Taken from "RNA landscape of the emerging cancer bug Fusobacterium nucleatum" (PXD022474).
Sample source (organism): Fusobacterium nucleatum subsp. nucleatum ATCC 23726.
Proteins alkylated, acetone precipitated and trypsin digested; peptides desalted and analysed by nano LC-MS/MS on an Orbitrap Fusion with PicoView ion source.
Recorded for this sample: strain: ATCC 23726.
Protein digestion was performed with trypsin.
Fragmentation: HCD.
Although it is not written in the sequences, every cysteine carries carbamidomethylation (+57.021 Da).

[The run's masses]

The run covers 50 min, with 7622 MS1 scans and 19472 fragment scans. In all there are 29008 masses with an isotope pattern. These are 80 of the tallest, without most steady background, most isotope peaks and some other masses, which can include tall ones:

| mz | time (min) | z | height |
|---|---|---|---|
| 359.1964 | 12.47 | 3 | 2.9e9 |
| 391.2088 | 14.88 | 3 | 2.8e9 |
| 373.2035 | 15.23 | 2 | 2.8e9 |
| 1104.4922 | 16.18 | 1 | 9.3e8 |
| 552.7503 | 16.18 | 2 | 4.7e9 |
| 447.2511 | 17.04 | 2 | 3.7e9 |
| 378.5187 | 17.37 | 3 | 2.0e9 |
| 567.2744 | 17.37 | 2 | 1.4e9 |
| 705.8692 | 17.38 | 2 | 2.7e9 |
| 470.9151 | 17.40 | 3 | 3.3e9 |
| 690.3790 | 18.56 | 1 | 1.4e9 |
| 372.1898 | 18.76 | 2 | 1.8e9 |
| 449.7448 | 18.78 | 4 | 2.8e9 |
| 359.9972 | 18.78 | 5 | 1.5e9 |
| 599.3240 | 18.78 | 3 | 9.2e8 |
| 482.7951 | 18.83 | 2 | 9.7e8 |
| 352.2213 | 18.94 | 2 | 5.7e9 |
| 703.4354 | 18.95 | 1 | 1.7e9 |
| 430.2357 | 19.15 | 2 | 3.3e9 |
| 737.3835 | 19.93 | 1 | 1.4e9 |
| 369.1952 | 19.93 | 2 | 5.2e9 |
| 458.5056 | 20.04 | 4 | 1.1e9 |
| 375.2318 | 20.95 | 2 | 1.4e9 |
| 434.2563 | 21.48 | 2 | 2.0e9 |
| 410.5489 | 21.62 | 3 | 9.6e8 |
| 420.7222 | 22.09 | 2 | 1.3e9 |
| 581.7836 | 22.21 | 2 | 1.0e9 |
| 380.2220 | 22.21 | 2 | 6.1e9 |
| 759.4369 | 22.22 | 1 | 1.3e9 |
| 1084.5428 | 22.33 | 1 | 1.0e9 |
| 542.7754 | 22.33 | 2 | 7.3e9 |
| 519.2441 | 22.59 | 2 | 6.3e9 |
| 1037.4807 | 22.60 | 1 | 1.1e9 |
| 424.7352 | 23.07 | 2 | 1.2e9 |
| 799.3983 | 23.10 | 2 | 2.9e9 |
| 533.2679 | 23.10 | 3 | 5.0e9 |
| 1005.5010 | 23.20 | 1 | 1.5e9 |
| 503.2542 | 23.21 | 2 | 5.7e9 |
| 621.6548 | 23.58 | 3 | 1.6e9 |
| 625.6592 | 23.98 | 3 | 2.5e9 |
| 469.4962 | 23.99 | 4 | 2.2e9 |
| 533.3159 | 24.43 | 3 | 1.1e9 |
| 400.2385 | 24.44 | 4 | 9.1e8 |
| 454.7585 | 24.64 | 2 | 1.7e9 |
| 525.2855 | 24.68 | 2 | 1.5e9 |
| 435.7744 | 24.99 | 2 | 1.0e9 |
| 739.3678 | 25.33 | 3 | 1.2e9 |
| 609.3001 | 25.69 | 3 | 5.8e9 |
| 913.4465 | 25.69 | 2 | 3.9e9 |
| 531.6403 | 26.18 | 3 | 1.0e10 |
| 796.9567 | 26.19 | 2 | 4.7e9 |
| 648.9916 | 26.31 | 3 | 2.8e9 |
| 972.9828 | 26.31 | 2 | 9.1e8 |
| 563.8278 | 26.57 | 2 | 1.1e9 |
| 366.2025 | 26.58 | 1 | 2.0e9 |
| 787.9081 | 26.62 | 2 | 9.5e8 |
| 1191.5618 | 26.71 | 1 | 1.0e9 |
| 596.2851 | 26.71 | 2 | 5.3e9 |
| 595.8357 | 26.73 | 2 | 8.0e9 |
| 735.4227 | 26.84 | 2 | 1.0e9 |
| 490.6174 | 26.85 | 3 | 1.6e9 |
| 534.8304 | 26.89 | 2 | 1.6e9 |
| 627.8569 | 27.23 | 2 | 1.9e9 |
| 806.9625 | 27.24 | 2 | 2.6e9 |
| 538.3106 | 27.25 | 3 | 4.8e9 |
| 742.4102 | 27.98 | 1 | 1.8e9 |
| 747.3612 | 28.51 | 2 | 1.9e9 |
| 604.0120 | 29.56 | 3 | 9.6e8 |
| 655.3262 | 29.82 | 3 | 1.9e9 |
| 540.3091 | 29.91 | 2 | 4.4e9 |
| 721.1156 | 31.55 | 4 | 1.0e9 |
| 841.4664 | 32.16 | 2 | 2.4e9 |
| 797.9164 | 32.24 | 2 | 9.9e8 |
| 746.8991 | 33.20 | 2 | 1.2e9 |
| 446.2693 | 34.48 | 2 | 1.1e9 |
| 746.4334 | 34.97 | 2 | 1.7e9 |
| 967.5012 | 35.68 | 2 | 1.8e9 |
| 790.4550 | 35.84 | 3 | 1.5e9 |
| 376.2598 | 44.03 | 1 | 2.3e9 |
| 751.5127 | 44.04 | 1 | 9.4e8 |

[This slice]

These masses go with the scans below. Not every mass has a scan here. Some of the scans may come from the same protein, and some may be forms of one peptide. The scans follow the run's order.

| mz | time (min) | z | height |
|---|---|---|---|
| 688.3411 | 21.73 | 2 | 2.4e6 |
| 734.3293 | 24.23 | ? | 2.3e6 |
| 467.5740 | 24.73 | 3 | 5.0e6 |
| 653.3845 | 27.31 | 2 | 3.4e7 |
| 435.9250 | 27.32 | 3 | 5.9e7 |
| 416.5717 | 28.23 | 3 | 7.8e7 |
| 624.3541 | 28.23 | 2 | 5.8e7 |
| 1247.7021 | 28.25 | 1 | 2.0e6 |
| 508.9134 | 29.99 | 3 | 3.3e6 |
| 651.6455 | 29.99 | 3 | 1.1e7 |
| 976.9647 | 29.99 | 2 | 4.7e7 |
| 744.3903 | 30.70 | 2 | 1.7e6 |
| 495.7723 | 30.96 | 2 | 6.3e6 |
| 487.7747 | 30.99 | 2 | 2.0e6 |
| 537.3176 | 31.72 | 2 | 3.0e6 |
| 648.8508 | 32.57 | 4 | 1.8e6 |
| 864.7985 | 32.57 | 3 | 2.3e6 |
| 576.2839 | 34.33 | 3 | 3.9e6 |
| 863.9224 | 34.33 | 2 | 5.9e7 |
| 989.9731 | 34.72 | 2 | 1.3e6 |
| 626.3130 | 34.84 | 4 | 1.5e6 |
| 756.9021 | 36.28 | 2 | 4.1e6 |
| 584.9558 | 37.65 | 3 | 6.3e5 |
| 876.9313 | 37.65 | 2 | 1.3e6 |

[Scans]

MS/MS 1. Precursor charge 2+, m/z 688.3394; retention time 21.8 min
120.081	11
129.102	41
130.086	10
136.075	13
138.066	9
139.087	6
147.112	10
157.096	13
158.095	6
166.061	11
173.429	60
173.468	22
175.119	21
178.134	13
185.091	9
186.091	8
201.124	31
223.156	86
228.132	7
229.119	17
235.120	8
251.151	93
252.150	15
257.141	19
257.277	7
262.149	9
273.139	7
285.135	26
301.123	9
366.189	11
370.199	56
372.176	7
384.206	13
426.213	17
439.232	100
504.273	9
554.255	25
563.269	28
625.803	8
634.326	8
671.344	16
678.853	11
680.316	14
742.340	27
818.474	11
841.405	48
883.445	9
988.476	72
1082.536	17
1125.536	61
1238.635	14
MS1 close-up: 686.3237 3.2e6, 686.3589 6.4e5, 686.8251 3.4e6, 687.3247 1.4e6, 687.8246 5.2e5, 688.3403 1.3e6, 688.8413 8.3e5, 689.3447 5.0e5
Peptide candidates:
1. HLHFVSTN(+0.98)TYR 99%
Source protein: DNA polymerase III, beta subunit (dnaN, D5RFT5)
Peak annotations: 120.081 is imm(F), 136.075 is imm(Y), 158.095 is y1-NH3, 175.119 is y1, 223.156 is a2, 251.151 is b2, 257.141 is internal-HF-CO, 285.135 is internal-HF, 370.199 is b3-H2O, 384.206 is internal-HFV, 439.232 is y3, 554.255 is y4, 563.269 is y9^2, 742.340 is y6, 841.405 is y7, 988.476 is y8, 1125.536 is y9, 1238.635 is y10

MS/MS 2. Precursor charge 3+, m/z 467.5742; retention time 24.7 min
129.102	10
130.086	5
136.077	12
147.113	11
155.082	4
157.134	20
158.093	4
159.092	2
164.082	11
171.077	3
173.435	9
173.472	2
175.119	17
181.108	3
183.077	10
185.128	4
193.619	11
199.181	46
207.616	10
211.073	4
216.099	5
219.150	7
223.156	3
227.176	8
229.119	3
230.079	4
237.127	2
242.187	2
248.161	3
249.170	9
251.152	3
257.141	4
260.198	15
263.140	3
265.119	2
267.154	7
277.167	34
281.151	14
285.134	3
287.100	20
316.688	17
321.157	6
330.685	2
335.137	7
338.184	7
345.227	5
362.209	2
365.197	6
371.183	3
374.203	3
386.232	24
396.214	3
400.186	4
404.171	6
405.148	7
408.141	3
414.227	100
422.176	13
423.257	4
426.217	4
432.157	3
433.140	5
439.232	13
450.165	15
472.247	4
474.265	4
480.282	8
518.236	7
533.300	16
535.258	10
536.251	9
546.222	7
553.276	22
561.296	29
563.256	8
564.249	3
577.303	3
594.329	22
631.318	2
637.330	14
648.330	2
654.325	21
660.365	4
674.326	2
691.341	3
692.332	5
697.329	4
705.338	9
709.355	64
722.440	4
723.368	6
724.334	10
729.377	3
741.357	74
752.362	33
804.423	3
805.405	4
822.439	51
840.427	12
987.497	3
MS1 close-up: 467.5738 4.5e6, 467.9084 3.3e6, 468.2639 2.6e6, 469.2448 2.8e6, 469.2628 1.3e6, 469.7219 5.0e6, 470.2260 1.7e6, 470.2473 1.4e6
Peptide candidates:
1. (+26.02)-HLHFVSTNTYR 85%
Source protein: DNA polymerase III, beta subunit (dnaN, D5RFT5)
Peak annotations: 136.077 is imm(Y), 158.093 is y1-NH3, 164.082 is b1, 175.119 is y1, 207.616 is b3^2, 216.099 is internal-TN, 223.156 is internal-LH-CO, 237.127 is internal-TY-CO, 249.170 is a2, 251.152 is internal-LH, 257.141 is internal-HF-CO, 265.119 is internal-TY, 277.167 is b2, 281.151 is b4^2, 285.134 is internal-HF, 321.157 is y2-NH3, 330.685 is b5^2, 338.184 is y2, 365.197 is b6-H2O^2, 371.183 is y6^2, 374.203 is b6^2, 386.232 is a3, 396.214 is b3-H2O, 414.227 is b3, 439.232 is y3, 533.300 is a4, 535.258 is y4-H2O, 536.251 is y4-NH3, 553.276 is y4, 561.296 is b4, 654.325 is y5, 660.365 is b5, 724.334 is y6-NH3, 741.357 is y6, 840.427 is y7, 987.497 is y8

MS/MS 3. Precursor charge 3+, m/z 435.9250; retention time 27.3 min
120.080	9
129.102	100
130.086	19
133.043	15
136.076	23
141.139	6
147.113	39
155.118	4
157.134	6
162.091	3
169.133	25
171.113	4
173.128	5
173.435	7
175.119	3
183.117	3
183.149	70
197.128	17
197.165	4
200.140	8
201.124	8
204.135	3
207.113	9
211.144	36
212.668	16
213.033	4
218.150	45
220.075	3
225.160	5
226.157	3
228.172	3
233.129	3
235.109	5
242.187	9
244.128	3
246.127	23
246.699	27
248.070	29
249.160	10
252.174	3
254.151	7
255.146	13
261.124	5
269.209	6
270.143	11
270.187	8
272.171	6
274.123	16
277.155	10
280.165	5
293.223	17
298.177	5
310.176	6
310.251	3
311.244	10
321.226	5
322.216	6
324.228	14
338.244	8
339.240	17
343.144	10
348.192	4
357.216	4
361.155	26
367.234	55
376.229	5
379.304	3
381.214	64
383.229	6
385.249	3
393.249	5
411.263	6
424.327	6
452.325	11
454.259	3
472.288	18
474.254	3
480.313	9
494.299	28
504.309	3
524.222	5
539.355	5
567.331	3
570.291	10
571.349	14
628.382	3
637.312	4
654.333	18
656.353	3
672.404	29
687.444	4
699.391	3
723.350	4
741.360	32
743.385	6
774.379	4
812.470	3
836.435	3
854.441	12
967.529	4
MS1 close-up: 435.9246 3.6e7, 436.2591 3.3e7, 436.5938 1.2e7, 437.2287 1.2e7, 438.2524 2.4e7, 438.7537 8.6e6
Peptide candidates:
1. IKPILSCIYAK 99%
Source protein: DNA polymerase III, beta subunit (dnaN, D5RFT5)
Peak annotations: 129.102 is y1-H2O, 130.086 is y1-NH3, 133.043 is imm(C(cam)), 136.076 is imm(Y), 147.113 is y1, 200.140 is y2-H2O, 201.124 is y2-NH3, 218.150 is y2, 225.160 is b2-NH3, 242.187 is b2, 311.244 is a3, 321.226 is b3-H2O, 322.216 is b3-NH3, 324.228 is internal-PIL, 339.240 is b3, 343.144 is internal-LSC-H2O, 348.192 is internal-IYA, 361.155 is internal-LSC, 381.214 is y3, 411.263 is internal-PILS, 424.327 is a4, 452.325 is b4, 494.299 is y4, 524.222 is internal-SCIY, 654.333 is y5, 723.350 is y6-H2O, 741.360 is y6, 812.470 is b7, 836.435 is y7-H2O, 854.441 is y7, 967.529 is y8

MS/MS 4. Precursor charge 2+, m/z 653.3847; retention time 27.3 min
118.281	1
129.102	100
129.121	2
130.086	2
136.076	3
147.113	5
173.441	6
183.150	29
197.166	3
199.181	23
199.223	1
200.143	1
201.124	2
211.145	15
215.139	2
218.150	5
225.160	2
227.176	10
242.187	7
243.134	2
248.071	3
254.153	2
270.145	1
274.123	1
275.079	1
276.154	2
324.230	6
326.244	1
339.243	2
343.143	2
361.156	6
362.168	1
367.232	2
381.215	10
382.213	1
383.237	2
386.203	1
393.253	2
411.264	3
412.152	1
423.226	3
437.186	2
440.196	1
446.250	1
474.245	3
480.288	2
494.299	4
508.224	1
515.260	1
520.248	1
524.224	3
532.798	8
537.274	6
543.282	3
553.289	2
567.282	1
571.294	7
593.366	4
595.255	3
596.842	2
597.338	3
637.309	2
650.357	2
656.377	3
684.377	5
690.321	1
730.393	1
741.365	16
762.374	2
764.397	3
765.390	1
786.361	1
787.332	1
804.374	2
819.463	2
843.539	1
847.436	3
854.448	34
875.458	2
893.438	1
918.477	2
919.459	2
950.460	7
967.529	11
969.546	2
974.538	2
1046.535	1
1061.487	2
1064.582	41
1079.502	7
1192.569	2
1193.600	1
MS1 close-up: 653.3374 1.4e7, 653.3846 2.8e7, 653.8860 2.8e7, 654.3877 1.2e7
Same neutral mass as scan 3, at another charge and at about the same time. The peaks in common include scan 3's b3, y1, y2, y3, y4, y6, y7 and y8.
Peptide candidates:
1. IKPILSCIYAK 99%
Source protein: DNA polymerase III, beta subunit (dnaN, D5RFT5)
Peak annotations: 129.102 is y1-H2O, 130.086 is y1-NH3, 136.076 is imm(Y), 147.113 is y1, 201.124 is y2-NH3, 218.150 is y2, 225.160 is b2-NH3, 242.187 is b2, 324.230 is internal-PIL, 339.243 is b3, 343.143 is internal-LSC-H2O, 361.156 is internal-LSC, 381.215 is y3, 411.264 is internal-PILS, 437.186 is internal-CIY, 494.299 is y4, 508.224 is internal-CIYA, 532.798 is y9^2, 571.294 is internal-PILSC, 596.842 is y10^2, 597.338 is y10^2 13C, 637.309 is y5-NH3, 684.377 is internal-PILSCI, 741.365 is y6, 854.448 is y7, 967.529 is y8, 1064.582 is y9
Probable co-eluting peptide: LLEGENINFEK/2 at m/z 653.34, with 227.176 is b2, 276.154 is y2, 423.226 is y3, 650.357 is y5, 764.397 is y6, 893.438 is y7, 950.460 is y8, 1079.502 is y9

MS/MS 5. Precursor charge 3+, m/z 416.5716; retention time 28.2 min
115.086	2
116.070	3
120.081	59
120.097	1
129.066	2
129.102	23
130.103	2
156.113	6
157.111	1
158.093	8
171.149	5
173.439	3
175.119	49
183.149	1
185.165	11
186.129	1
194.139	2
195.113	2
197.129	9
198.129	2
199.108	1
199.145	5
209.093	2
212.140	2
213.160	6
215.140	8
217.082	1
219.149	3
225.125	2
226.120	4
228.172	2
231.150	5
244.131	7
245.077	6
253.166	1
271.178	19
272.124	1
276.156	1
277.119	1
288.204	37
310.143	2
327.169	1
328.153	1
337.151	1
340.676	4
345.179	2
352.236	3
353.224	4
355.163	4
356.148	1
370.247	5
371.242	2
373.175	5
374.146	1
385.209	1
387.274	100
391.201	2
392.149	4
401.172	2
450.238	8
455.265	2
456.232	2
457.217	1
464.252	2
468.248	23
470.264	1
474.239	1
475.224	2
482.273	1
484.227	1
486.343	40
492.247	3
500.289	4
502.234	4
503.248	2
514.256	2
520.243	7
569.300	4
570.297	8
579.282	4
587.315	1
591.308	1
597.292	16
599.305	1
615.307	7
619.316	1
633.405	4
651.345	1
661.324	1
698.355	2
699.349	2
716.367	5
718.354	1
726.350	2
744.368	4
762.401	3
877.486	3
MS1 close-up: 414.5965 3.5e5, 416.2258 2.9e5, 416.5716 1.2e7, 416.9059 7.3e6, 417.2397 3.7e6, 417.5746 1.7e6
Peptide candidates:
1. EIKDEFVVLR 99%
Source protein: DNA polymerase III, beta subunit (dnaN, D5RFT5)
Peak annotations: 120.081 is imm(F), 157.111 is y1-H2O, 158.093 is y1-NH3, 171.149 is internal-VV-CO, 175.119 is y1, 185.165 is internal-VL-CO, 194.139 is y3^2, 199.145 is internal-VV, 213.160 is internal-VL, 215.140 is a2, 217.082 is internal-DE-CO, 225.125 is b2-H2O, 244.131 is internal-KD, 245.077 is internal-DE, 271.178 is y2-NH3, 277.119 is internal-EF, 288.204 is y2, 353.224 is b3-H2O, 370.247 is y3-NH3, 373.175 is b6-NH3^2, 387.274 is y3, 392.149 is internal-DEF, 468.248 is b4-H2O, 486.343 is y4, 520.243 is internal-KDEF, 597.292 is b5-H2O, 615.307 is b5, 633.405 is y5, 744.368 is b6-H2O, 877.486 is y7

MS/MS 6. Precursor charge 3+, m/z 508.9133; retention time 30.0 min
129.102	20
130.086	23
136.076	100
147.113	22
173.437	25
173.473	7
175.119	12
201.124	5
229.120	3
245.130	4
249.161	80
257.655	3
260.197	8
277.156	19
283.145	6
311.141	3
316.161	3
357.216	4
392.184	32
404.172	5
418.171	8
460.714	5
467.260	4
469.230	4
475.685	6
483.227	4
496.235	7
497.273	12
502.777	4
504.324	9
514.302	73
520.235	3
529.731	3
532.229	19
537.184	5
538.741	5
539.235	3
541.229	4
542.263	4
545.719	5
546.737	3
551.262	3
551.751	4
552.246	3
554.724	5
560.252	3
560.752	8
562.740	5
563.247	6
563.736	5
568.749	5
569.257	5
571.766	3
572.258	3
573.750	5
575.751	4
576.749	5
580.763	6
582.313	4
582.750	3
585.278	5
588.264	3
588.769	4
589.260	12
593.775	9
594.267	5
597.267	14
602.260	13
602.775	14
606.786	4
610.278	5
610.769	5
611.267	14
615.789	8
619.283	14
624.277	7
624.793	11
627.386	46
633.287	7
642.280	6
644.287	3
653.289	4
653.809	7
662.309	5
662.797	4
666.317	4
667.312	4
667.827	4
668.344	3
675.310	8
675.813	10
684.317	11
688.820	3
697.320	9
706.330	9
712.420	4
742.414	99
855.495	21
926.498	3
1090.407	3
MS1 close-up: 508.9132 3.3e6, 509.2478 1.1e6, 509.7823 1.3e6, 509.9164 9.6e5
Peptide candidates:
1. IYFTGTNLDTTIK plus a calcium ion in place of two protons (+37.947 Da), site not determined 40%
Source protein: DNA polymerase III, beta subunit (dnaN, D5RFT5), if the peptide is right
Peak annotations: 129.102 is y1-H2O, 130.086 is y1-NH3, 136.076 is imm(Y), 147.113 is y1, 249.161 is a2, 260.197 is y2, 277.156 is b2, 551.262 is y10^2, 615.789 is y11-H2O^2, 624.793 is y11^2, 697.320 is y12-H2O^2, 706.330 is y12^2

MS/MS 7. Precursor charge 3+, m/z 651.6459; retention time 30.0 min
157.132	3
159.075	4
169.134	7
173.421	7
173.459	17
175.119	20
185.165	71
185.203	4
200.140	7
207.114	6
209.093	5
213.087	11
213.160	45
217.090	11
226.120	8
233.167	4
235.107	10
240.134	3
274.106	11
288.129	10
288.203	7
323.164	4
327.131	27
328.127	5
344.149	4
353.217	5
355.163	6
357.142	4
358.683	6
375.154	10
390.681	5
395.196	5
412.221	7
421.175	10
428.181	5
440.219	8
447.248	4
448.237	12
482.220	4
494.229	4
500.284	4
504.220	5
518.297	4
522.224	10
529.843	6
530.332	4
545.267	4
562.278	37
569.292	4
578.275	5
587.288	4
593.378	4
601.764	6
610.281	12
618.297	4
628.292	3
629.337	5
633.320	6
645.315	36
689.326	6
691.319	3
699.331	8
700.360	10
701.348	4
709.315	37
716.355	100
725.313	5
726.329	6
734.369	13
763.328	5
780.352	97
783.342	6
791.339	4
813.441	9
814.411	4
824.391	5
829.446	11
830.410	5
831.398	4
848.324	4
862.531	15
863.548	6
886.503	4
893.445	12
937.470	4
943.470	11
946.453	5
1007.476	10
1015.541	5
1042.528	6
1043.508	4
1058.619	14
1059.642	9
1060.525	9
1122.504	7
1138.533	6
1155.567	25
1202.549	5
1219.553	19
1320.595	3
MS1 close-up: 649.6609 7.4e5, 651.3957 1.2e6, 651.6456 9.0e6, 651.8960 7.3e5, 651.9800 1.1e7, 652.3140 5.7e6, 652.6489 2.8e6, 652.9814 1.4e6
Peptide candidates:
1. VLFSADTPDNIAM(+15.99)NCIR 99%
Source protein: DNA polymerase III, beta subunit (dnaN, D5RFT5)
Peak annotations: 159.075 is internal-SA, 175.119 is y1, 185.165 is a2, 207.114 is internal-FS-CO, 213.087 is internal-PD, 213.160 is b2, 235.107 is internal-FS, 274.106 is internal-SAD, 288.203 is y2, 323.164 is y5-CH4SO^2, 327.131 is internal-PDN, 355.163 is y5^2, 375.154 is internal-SADT, 390.681 is y6^2, 421.175 is internal-FSAD, 428.181 is internal-TPDN, 448.237 is y3, 500.284 is b5-H2O, 518.297 is b5, 562.278 is y4, 601.764 is y10-NH3^2, 610.281 is y10^2, 633.320 is b6, 645.315 is y5-CH4SO, 709.315 is y5, 716.355 is b7-H2O, 734.369 is b7, 763.328 is y6-NH3, 780.352 is y6, 893.445 is y7, 946.453 is b9, 1007.476 is y8, 1122.504 is y9, 1155.567 is b11-H2O, 1202.549 is y10-NH3, 1219.553 is y10, 1320.595 is y11

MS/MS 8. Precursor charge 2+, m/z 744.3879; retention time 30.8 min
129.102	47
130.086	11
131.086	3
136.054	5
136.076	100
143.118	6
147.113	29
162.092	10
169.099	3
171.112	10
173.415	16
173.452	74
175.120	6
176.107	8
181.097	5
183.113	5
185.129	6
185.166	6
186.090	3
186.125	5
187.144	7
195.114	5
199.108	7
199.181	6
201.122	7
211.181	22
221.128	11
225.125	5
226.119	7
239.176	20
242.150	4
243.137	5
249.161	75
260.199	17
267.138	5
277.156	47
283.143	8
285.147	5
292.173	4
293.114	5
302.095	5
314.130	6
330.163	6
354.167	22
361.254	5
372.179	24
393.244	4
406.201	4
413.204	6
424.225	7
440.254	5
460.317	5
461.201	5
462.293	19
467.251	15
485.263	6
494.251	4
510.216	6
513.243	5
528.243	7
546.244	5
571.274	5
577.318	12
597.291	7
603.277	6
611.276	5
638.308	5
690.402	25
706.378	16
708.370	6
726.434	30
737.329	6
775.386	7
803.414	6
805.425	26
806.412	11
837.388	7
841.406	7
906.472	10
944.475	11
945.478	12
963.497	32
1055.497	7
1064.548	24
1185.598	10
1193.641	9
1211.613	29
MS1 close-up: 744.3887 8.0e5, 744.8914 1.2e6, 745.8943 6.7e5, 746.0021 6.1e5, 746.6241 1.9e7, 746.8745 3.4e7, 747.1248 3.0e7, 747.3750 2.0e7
Peptide candidates:
1. IYFTGTN(+0.98)LDTTIK 99%
Source protein: DNA polymerase III, beta subunit (dnaN, D5RFT5)
Peak annotations: 129.102 is y1-H2O, 130.086 is y1-NH3, 136.076 is imm(Y), 147.113 is y1, 249.161 is a2, 260.199 is y2, 277.156 is b2, 330.163 is internal-TN(+0.98)L, 424.225 is b3, 462.293 is y4, 577.318 is y5, 690.402 is y6, 805.425 is y7, 906.472 is y8, 945.478 is y9-H2O, 963.497 is y9, 1064.548 is y10, 1211.613 is y11

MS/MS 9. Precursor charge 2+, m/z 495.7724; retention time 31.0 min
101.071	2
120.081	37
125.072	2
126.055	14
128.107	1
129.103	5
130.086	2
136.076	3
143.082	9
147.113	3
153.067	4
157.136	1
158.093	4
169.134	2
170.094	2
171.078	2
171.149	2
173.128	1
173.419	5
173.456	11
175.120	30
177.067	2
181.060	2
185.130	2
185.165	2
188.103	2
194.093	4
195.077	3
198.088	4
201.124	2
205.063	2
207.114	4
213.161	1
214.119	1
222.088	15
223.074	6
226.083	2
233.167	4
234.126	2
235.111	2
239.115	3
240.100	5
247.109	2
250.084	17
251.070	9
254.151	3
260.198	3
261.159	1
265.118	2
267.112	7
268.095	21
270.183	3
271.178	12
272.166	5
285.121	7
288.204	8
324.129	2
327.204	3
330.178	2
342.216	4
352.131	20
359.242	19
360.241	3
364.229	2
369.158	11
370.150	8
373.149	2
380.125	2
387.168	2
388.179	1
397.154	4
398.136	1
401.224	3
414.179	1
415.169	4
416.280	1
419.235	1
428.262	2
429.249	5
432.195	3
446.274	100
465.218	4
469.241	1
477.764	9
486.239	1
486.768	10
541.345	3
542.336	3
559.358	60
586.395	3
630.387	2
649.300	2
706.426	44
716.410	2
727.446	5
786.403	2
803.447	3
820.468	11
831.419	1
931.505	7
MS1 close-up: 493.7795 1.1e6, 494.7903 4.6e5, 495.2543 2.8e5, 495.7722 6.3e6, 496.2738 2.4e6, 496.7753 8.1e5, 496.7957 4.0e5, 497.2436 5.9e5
Peptide candidates:
1. (+42.01)-QNFLSAIR 90%
Source protein: DNA polymerase III, beta subunit (dnaN, D5RFT5)
Peak annotations: 101.071 is imm(Q), 120.081 is imm(F), 143.082 is a1, 157.136 is internal-AI-CO, 158.093 is y1-NH3, 171.078 is b1, 173.128 is internal-LS-CO, 175.120 is y1, 185.130 is internal-AI, 201.124 is internal-LS, 233.167 is internal-FL-CO, 261.159 is internal-FL, 267.112 is b2-H2O, 268.095 is b2-NH3, 271.178 is y2-NH3, 285.121 is b2, 288.204 is y2, 342.216 is y3-NH3, 359.242 is y3, 414.179 is b3-H2O, 415.169 is b3-NH3, 428.262 is y4-H2O, 429.249 is y4-NH3, 432.195 is b3, 446.274 is y4, 486.768 is parent-H2O^2, 541.345 is y5-H2O, 542.336 is y5-NH3, 559.358 is y5, 706.426 is y6, 803.447 is y7-NH3, 820.468 is y7

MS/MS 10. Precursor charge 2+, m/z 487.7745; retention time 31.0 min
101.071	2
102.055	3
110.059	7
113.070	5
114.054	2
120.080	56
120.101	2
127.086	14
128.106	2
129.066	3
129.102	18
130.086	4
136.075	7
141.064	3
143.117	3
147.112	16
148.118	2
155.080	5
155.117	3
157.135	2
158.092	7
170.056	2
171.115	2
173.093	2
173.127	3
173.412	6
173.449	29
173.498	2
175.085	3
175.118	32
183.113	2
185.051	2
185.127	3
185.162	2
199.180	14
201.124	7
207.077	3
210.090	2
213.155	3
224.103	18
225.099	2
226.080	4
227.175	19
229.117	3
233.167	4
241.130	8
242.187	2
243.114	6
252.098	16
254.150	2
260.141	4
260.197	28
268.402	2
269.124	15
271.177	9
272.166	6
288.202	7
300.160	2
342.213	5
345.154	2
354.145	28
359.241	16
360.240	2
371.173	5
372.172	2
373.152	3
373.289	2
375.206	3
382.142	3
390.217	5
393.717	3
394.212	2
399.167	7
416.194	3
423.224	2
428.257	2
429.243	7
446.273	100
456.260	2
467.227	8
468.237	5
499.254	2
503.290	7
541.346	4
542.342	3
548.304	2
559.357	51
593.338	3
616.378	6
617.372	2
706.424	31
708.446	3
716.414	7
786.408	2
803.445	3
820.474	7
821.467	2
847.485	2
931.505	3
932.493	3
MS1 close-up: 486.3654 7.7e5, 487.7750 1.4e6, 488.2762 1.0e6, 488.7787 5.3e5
Relative to scan 9, this peptide measures about 16.00 Da lighter. Recurring here: scan 9's y1, y2, y3, y4, y5, y6 and y7. Shifted by that mass: that scan's b1 to 155.080, b2 to 269.124, b3 to 416.194.
Peptide candidates:
1. (+26.02)-QNFLSAIR 90%
Source protein: DNA polymerase III, beta subunit (dnaN, D5RFT5)
Peak annotations: 101.071 is imm(Q), 120.080 is imm(F), 127.086 is a1, 155.080 is b1, 157.135 is internal-AI-CO, 158.092 is y1-NH3, 173.127 is internal-LS-CO, 175.118 is y1, 183.113 is internal-LS-H2O, 185.127 is internal-AI, 201.124 is internal-LS, 241.130 is a2, 252.098 is b2-NH3, 269.124 is b2, 271.177 is y2-NH3, 288.202 is y2, 342.213 is y3-NH3, 359.241 is y3, 375.206 is internal-NFL, 399.167 is b3-NH3, 416.194 is b3, 428.257 is y4-H2O, 429.243 is y4-NH3, 446.273 is y4, 541.346 is y5-H2O, 559.357 is y5, 706.424 is y6, 803.445 is y7-NH3, 820.474 is y7

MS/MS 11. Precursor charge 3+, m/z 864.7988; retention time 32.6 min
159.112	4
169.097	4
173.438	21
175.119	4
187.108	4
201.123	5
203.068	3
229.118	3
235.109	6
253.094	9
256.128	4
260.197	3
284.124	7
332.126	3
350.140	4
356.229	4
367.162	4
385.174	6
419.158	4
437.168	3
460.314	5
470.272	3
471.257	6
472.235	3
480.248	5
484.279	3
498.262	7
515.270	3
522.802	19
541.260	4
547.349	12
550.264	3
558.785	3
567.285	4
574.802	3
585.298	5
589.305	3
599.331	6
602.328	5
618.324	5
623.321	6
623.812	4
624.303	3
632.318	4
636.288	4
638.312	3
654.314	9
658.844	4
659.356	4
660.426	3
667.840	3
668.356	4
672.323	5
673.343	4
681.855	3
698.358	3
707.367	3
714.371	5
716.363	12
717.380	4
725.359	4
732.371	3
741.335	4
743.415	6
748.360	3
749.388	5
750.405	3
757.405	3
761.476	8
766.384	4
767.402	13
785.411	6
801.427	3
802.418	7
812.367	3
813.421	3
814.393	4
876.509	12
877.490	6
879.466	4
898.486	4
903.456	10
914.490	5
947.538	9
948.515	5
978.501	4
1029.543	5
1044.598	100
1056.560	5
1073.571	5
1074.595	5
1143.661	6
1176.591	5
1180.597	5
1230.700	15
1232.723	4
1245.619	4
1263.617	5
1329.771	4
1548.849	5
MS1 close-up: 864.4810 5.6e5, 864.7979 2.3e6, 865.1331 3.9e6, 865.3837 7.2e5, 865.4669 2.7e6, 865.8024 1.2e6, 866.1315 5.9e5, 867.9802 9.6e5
Peptide candidates:
1. KNIDKDISDFSVSVPADTISSIIK 99%
Source protein: DNA polymerase III, beta subunit (dnaN, D5RFT5)
Peak annotations: 159.112 is internal-SV-CO, 169.097 is internal-PA, 187.108 is internal-SV, 201.123 is internal-IS, 203.068 is internal-SD, 229.118 is internal-ID, 235.109 is internal-FS, 260.197 is y2, 284.124 is internal-PAD, 356.229 is b3, 385.174 is internal-PADT, 437.168 is internal-SDFS, 460.314 is y4, 471.257 is b4, 515.270 is b9^2, 522.802 is y10^2, 547.349 is y5, 623.321 is b11-H2O^2, 623.812 is b11-NH3^2, 632.318 is b11^2, 660.426 is y6, 673.343 is b12-NH3^2, 681.855 is b12^2, 714.371 is b6, 716.363 is b13-H2O^2, 725.359 is b13^2, 761.476 is y7, 766.384 is b14-NH3^2, 876.509 is y8, 914.490 is b8, 947.538 is y9, 1044.598 is y10, 1143.661 is y11, 1176.591 is b10, 1230.700 is y12, 1245.619 is b11-H2O, 1263.617 is b11, 1329.771 is y13

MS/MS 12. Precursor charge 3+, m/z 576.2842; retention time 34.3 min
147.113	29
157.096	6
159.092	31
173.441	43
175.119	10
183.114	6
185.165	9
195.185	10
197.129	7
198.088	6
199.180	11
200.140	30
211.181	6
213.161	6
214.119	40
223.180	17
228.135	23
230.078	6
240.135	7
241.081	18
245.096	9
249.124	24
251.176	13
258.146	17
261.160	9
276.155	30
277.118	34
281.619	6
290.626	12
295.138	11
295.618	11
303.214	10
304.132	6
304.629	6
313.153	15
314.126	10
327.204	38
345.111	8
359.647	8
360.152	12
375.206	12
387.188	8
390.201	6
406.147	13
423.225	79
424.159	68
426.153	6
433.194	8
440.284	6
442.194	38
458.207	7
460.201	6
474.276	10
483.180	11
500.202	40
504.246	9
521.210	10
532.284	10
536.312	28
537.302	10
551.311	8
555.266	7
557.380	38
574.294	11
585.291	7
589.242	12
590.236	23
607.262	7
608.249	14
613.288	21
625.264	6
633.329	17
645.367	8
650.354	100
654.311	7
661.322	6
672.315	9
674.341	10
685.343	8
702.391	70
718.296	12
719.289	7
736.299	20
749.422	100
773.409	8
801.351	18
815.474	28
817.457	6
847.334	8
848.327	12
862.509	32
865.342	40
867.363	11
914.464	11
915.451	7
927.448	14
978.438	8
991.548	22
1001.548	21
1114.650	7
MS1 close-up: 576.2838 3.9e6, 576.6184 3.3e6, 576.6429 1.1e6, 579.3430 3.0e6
Peptide candidates:
1. FEM(+15.99)PSQELVNIFEK 99%
Source protein: DNA polymerase III, beta subunit (dnaN, D5RFT5)
Peak annotations: 147.113 is y1, 185.165 is internal-LV-CO, 200.140 is internal-NI-CO, 213.161 is internal-LV, 214.119 is internal-VN, 228.135 is internal-NI, 245.096 is internal-M(+15.99)P, 249.124 is a2, 258.146 is y2-H2O, 261.160 is internal-IF, 276.155 is y2, 277.118 is b2, 313.153 is internal-PSQ, 327.204 is internal-LVN, 375.206 is y6^2, 390.201 is internal-IFE, 406.147 is b3-H2O, 423.225 is y3, 424.159 is b3, 442.194 is internal-PSQE, 474.276 is internal-VNIF, 504.246 is internal-NIFE, 521.210 is b4, 536.312 is y4, 551.311 is y9-H2O^2, 590.236 is b5-H2O, 608.249 is b5, 633.329 is y5-NH3, 650.354 is y5, 718.296 is b6-H2O, 736.299 is b6, 749.422 is y6, 847.334 is b7-H2O, 848.327 is b7-NH3, 862.509 is y7, 865.342 is b7, 978.438 is b8, 991.548 is y8

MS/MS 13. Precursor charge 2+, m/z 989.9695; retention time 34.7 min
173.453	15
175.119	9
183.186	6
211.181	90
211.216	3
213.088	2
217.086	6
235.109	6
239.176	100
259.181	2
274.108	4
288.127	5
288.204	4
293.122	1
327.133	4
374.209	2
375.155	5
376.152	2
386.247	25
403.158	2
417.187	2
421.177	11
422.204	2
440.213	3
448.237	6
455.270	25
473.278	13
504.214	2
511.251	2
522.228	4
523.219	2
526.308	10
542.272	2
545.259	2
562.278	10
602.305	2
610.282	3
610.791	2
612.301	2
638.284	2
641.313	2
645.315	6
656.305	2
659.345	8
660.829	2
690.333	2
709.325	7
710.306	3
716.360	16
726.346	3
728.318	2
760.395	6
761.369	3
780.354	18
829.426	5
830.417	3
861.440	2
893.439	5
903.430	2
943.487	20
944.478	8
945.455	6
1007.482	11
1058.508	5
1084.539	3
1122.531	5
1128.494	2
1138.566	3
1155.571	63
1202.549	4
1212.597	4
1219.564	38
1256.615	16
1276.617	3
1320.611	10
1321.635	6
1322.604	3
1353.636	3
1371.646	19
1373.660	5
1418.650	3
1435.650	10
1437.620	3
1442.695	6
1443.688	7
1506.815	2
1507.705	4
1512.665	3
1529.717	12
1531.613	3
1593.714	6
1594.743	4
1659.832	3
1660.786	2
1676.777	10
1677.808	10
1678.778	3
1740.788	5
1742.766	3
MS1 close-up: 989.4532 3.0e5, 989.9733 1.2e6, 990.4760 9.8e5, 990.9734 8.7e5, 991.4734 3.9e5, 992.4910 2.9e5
Against scan 7, the neutral mass is about 26.01 Da heavier. Shared peaks include scan 7's y4, y5, y6, y7, y8, y10, y10^2 and y11.
Peptide candidates:
1. (+26.02)-VLFSADTPDNIAM(+15.99)NCIR 90%
Source protein: DNA polymerase III, beta subunit (dnaN, D5RFT5)
Peak annotations: 175.119 is y1, 211.181 is a2, 213.088 is internal-PD, 235.109 is internal-FS, 239.176 is b2, 288.204 is y2, 327.133 is internal-PDN, 375.155 is internal-SADT, 386.247 is b3, 421.177 is internal-FSAD, 440.213 is internal-PDNI, 448.237 is y3, 455.270 is b4-H2O, 473.278 is b4, 511.251 is internal-PDNIA, 526.308 is b5-H2O, 545.259 is y4-NH3, 562.278 is y4, 610.282 is y10^2, 645.315 is y5-CH4SO, 659.345 is b6, 709.325 is y5, 716.360 is y6-CH4SO, 760.395 is b7, 780.354 is y6, 893.439 is y7, 943.487 is y8-CH4SO, 1007.482 is y8, 1058.508 is y9-CH4SO, 1155.571 is y10-CH4SO, 1202.549 is y10-NH3, 1219.564 is y10, 1256.615 is y11-CH4SO, 1320.611 is y11, 1371.646 is y12-CH4SO, 1435.650 is y12, 1529.717 is y14-CH4SO, 1593.714 is y14, 1676.777 is y15-CH4SO, 1740.788 is y15

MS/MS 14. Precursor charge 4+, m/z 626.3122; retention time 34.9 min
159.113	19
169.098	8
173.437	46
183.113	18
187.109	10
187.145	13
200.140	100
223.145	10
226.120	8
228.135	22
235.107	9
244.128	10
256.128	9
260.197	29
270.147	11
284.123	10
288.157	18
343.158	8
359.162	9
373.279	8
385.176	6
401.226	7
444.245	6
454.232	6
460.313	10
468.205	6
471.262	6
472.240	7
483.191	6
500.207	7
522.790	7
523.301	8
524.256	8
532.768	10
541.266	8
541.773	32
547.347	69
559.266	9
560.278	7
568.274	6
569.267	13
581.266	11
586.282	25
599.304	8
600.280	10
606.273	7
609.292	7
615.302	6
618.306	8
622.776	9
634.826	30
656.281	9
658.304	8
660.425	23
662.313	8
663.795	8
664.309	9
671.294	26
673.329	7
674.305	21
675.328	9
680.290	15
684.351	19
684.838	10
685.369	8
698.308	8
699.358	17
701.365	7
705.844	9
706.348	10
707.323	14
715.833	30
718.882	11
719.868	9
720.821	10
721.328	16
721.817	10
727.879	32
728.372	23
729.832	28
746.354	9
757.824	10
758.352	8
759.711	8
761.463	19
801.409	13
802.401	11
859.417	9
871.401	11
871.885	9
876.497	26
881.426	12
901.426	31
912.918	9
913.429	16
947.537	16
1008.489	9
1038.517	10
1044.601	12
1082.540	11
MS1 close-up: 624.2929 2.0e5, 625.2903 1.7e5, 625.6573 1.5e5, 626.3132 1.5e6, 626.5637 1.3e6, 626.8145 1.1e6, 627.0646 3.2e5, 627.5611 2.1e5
Peptide candidates: unidentified

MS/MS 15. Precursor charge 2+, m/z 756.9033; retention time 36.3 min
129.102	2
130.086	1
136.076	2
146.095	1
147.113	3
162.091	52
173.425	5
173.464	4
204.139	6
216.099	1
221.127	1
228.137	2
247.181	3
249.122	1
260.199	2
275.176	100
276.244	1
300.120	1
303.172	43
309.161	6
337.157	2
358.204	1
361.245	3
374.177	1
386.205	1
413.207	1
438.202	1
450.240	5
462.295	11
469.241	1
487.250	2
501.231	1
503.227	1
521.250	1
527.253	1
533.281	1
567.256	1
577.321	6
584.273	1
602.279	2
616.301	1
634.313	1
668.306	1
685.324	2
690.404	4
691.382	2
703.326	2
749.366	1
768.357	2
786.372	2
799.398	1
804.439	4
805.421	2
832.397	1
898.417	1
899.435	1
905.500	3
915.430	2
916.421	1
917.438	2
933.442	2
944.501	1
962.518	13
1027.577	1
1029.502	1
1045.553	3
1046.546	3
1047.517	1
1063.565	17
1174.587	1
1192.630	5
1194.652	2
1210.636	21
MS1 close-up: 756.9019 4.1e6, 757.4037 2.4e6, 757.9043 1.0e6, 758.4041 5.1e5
Against scan 8, the neutral mass is about 25.03 Da heavier. Recurring here: that scan's y1, y2, y4, y5 and y6.
Peptide candidates:
1. (+26.02)-IYFTGTNLDTTIK 80%
Source protein: DNA polymerase III, beta subunit (dnaN, D5RFT5), if the peptide is right
Peak annotations: 129.102 is y1-H2O, 130.086 is y1-NH3, 136.076 is imm(Y), 147.113 is y1, 216.099 is internal-TN, 221.127 is internal-FT-CO, 228.137 is internal-NL, 249.122 is internal-FT, 260.199 is y2, 275.176 is a2, 303.172 is b2, 361.245 is y3, 386.205 is internal-GTNL, 450.240 is b3, 462.295 is y4, 533.281 is b4-H2O, 577.321 is y5, 690.404 is y6, 804.439 is y7, 905.500 is y8, 944.501 is y9-H2O, 962.518 is y9, 1045.553 is y10-H2O, 1046.546 is y10-NH3, 1063.565 is y10, 1192.630 is y11-H2O, 1210.636 is y11

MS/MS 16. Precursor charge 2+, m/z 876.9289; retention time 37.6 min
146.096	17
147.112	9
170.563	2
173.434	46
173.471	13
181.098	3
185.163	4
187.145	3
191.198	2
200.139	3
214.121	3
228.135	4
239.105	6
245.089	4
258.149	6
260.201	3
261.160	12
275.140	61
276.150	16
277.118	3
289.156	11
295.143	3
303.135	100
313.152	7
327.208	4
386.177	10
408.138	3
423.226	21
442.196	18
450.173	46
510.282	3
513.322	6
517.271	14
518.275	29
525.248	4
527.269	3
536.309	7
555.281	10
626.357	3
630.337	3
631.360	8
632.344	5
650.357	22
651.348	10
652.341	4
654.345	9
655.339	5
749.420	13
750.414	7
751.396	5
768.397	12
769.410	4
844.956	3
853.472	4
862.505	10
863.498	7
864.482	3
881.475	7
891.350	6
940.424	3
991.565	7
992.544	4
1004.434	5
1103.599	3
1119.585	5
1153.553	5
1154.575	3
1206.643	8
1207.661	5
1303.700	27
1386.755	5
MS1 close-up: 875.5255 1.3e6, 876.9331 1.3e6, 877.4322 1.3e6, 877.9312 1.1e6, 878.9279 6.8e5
Relative to scan 12, the neutral mass is about 26.01 Da heavier. Recurring here: that scan's y1, y2, y3, y4, y5, y6, y7 and y8. Shifted by that mass: scan 12's b2 to 303.135, b3 to 450.173, b7 to 891.350, b8 to 1004.434.
Peptide candidates:
1. (+26.02)-FEM(+15.99)PSQELVNIFEK 90%
Source protein: DNA polymerase III, beta subunit (dnaN, D5RFT5)
Peak annotations: 146.096 is a1, 147.112 is y1, 200.139 is internal-NI-CO, 214.121 is internal-VN, 228.135 is internal-NI, 258.149 is y2-H2O, 261.160 is internal-IF, 275.140 is a2, 276.150 is y2, 277.118 is internal-FE, 295.143 is internal-PSQ-H2O, 303.135 is b2, 313.152 is internal-PSQ, 423.226 is y3, 442.196 is internal-PSQE, 450.173 is b3, 536.309 is y4, 555.281 is internal-PSQEL, 632.344 is y5-H2O, 650.357 is y5, 652.341 is y11^2, 654.345 is internal-PSQELV, 749.420 is y6, 862.505 is y7, 891.350 is b7, 991.565 is y8, 1004.434 is b8, 1119.585 is y9, 1153.553 is b10-CH4SO, 1206.643 is y10, 1303.700 is y11

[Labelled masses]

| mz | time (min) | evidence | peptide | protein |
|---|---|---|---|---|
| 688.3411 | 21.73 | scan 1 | HLHFVSTN(+0.98)TYR | dnaN |
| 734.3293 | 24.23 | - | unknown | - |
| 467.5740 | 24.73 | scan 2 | (+26.02)-HLHFVSTNTYR | dnaN |
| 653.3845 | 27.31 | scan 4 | IKPILSCIYAK | dnaN |
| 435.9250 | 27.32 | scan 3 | IKPILSCIYAK | dnaN |
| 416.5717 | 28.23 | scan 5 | EIKDEFVVLR | dnaN |
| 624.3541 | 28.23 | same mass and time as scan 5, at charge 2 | EIKDEFVVLR | dnaN |
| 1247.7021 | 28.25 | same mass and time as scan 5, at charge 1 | EIKDEFVVLR | dnaN |
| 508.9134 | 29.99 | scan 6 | IYFTGTNLDTTIK, carrying a calcium ion in place of two protons (+37.947 Da) at an undetermined site (only a guess) | dnaN, if the peptide is right |
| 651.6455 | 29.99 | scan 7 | VLFSADTPDNIAM(+15.99)NCIR | dnaN |
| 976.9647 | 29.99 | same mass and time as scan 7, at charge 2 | VLFSADTPDNIAM(+15.99)NCIR | dnaN |
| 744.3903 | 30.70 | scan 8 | IYFTGTN(+0.98)LDTTIK | dnaN |
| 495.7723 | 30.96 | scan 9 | (+42.01)-QNFLSAIR | dnaN |
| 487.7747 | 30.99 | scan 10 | (+26.02)-QNFLSAIR | dnaN |
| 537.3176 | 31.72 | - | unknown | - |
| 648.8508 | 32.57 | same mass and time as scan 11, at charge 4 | KNIDKDISDFSVSVPADTISSIIK | dnaN |
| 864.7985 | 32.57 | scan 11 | KNIDKDISDFSVSVPADTISSIIK | dnaN |
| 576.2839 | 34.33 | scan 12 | FEM(+15.99)PSQELVNIFEK | dnaN |
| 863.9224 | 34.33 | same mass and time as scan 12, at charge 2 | FEM(+15.99)PSQELVNIFEK | dnaN |
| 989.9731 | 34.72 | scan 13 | (+26.02)-VLFSADTPDNIAM(+15.99)NCIR | dnaN |
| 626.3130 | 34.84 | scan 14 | unknown | - |
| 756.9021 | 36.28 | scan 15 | (+26.02)-IYFTGTNLDTTIK (uncertain) | dnaN, if the peptide is right |
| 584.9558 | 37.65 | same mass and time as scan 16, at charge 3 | (+26.02)-FEM(+15.99)PSQELVNIFEK | dnaN |
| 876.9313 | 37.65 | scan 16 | (+26.02)-FEM(+15.99)PSQELVNIFEK | dnaN |

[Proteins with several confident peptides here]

- Scans 1, 2, 3, 4, 5, 7, 8, 9, 10, 11, 12, 13 and 16: 8 peptides of DNA polymerase III, beta subunit (dnaN, D5RFT5). These scans cover residues 8-15, 26-36, 42-54, 81-90, 132-162, 169-179 and 185-208 of its 381 residues. Scans 6 and 15 may belong here too.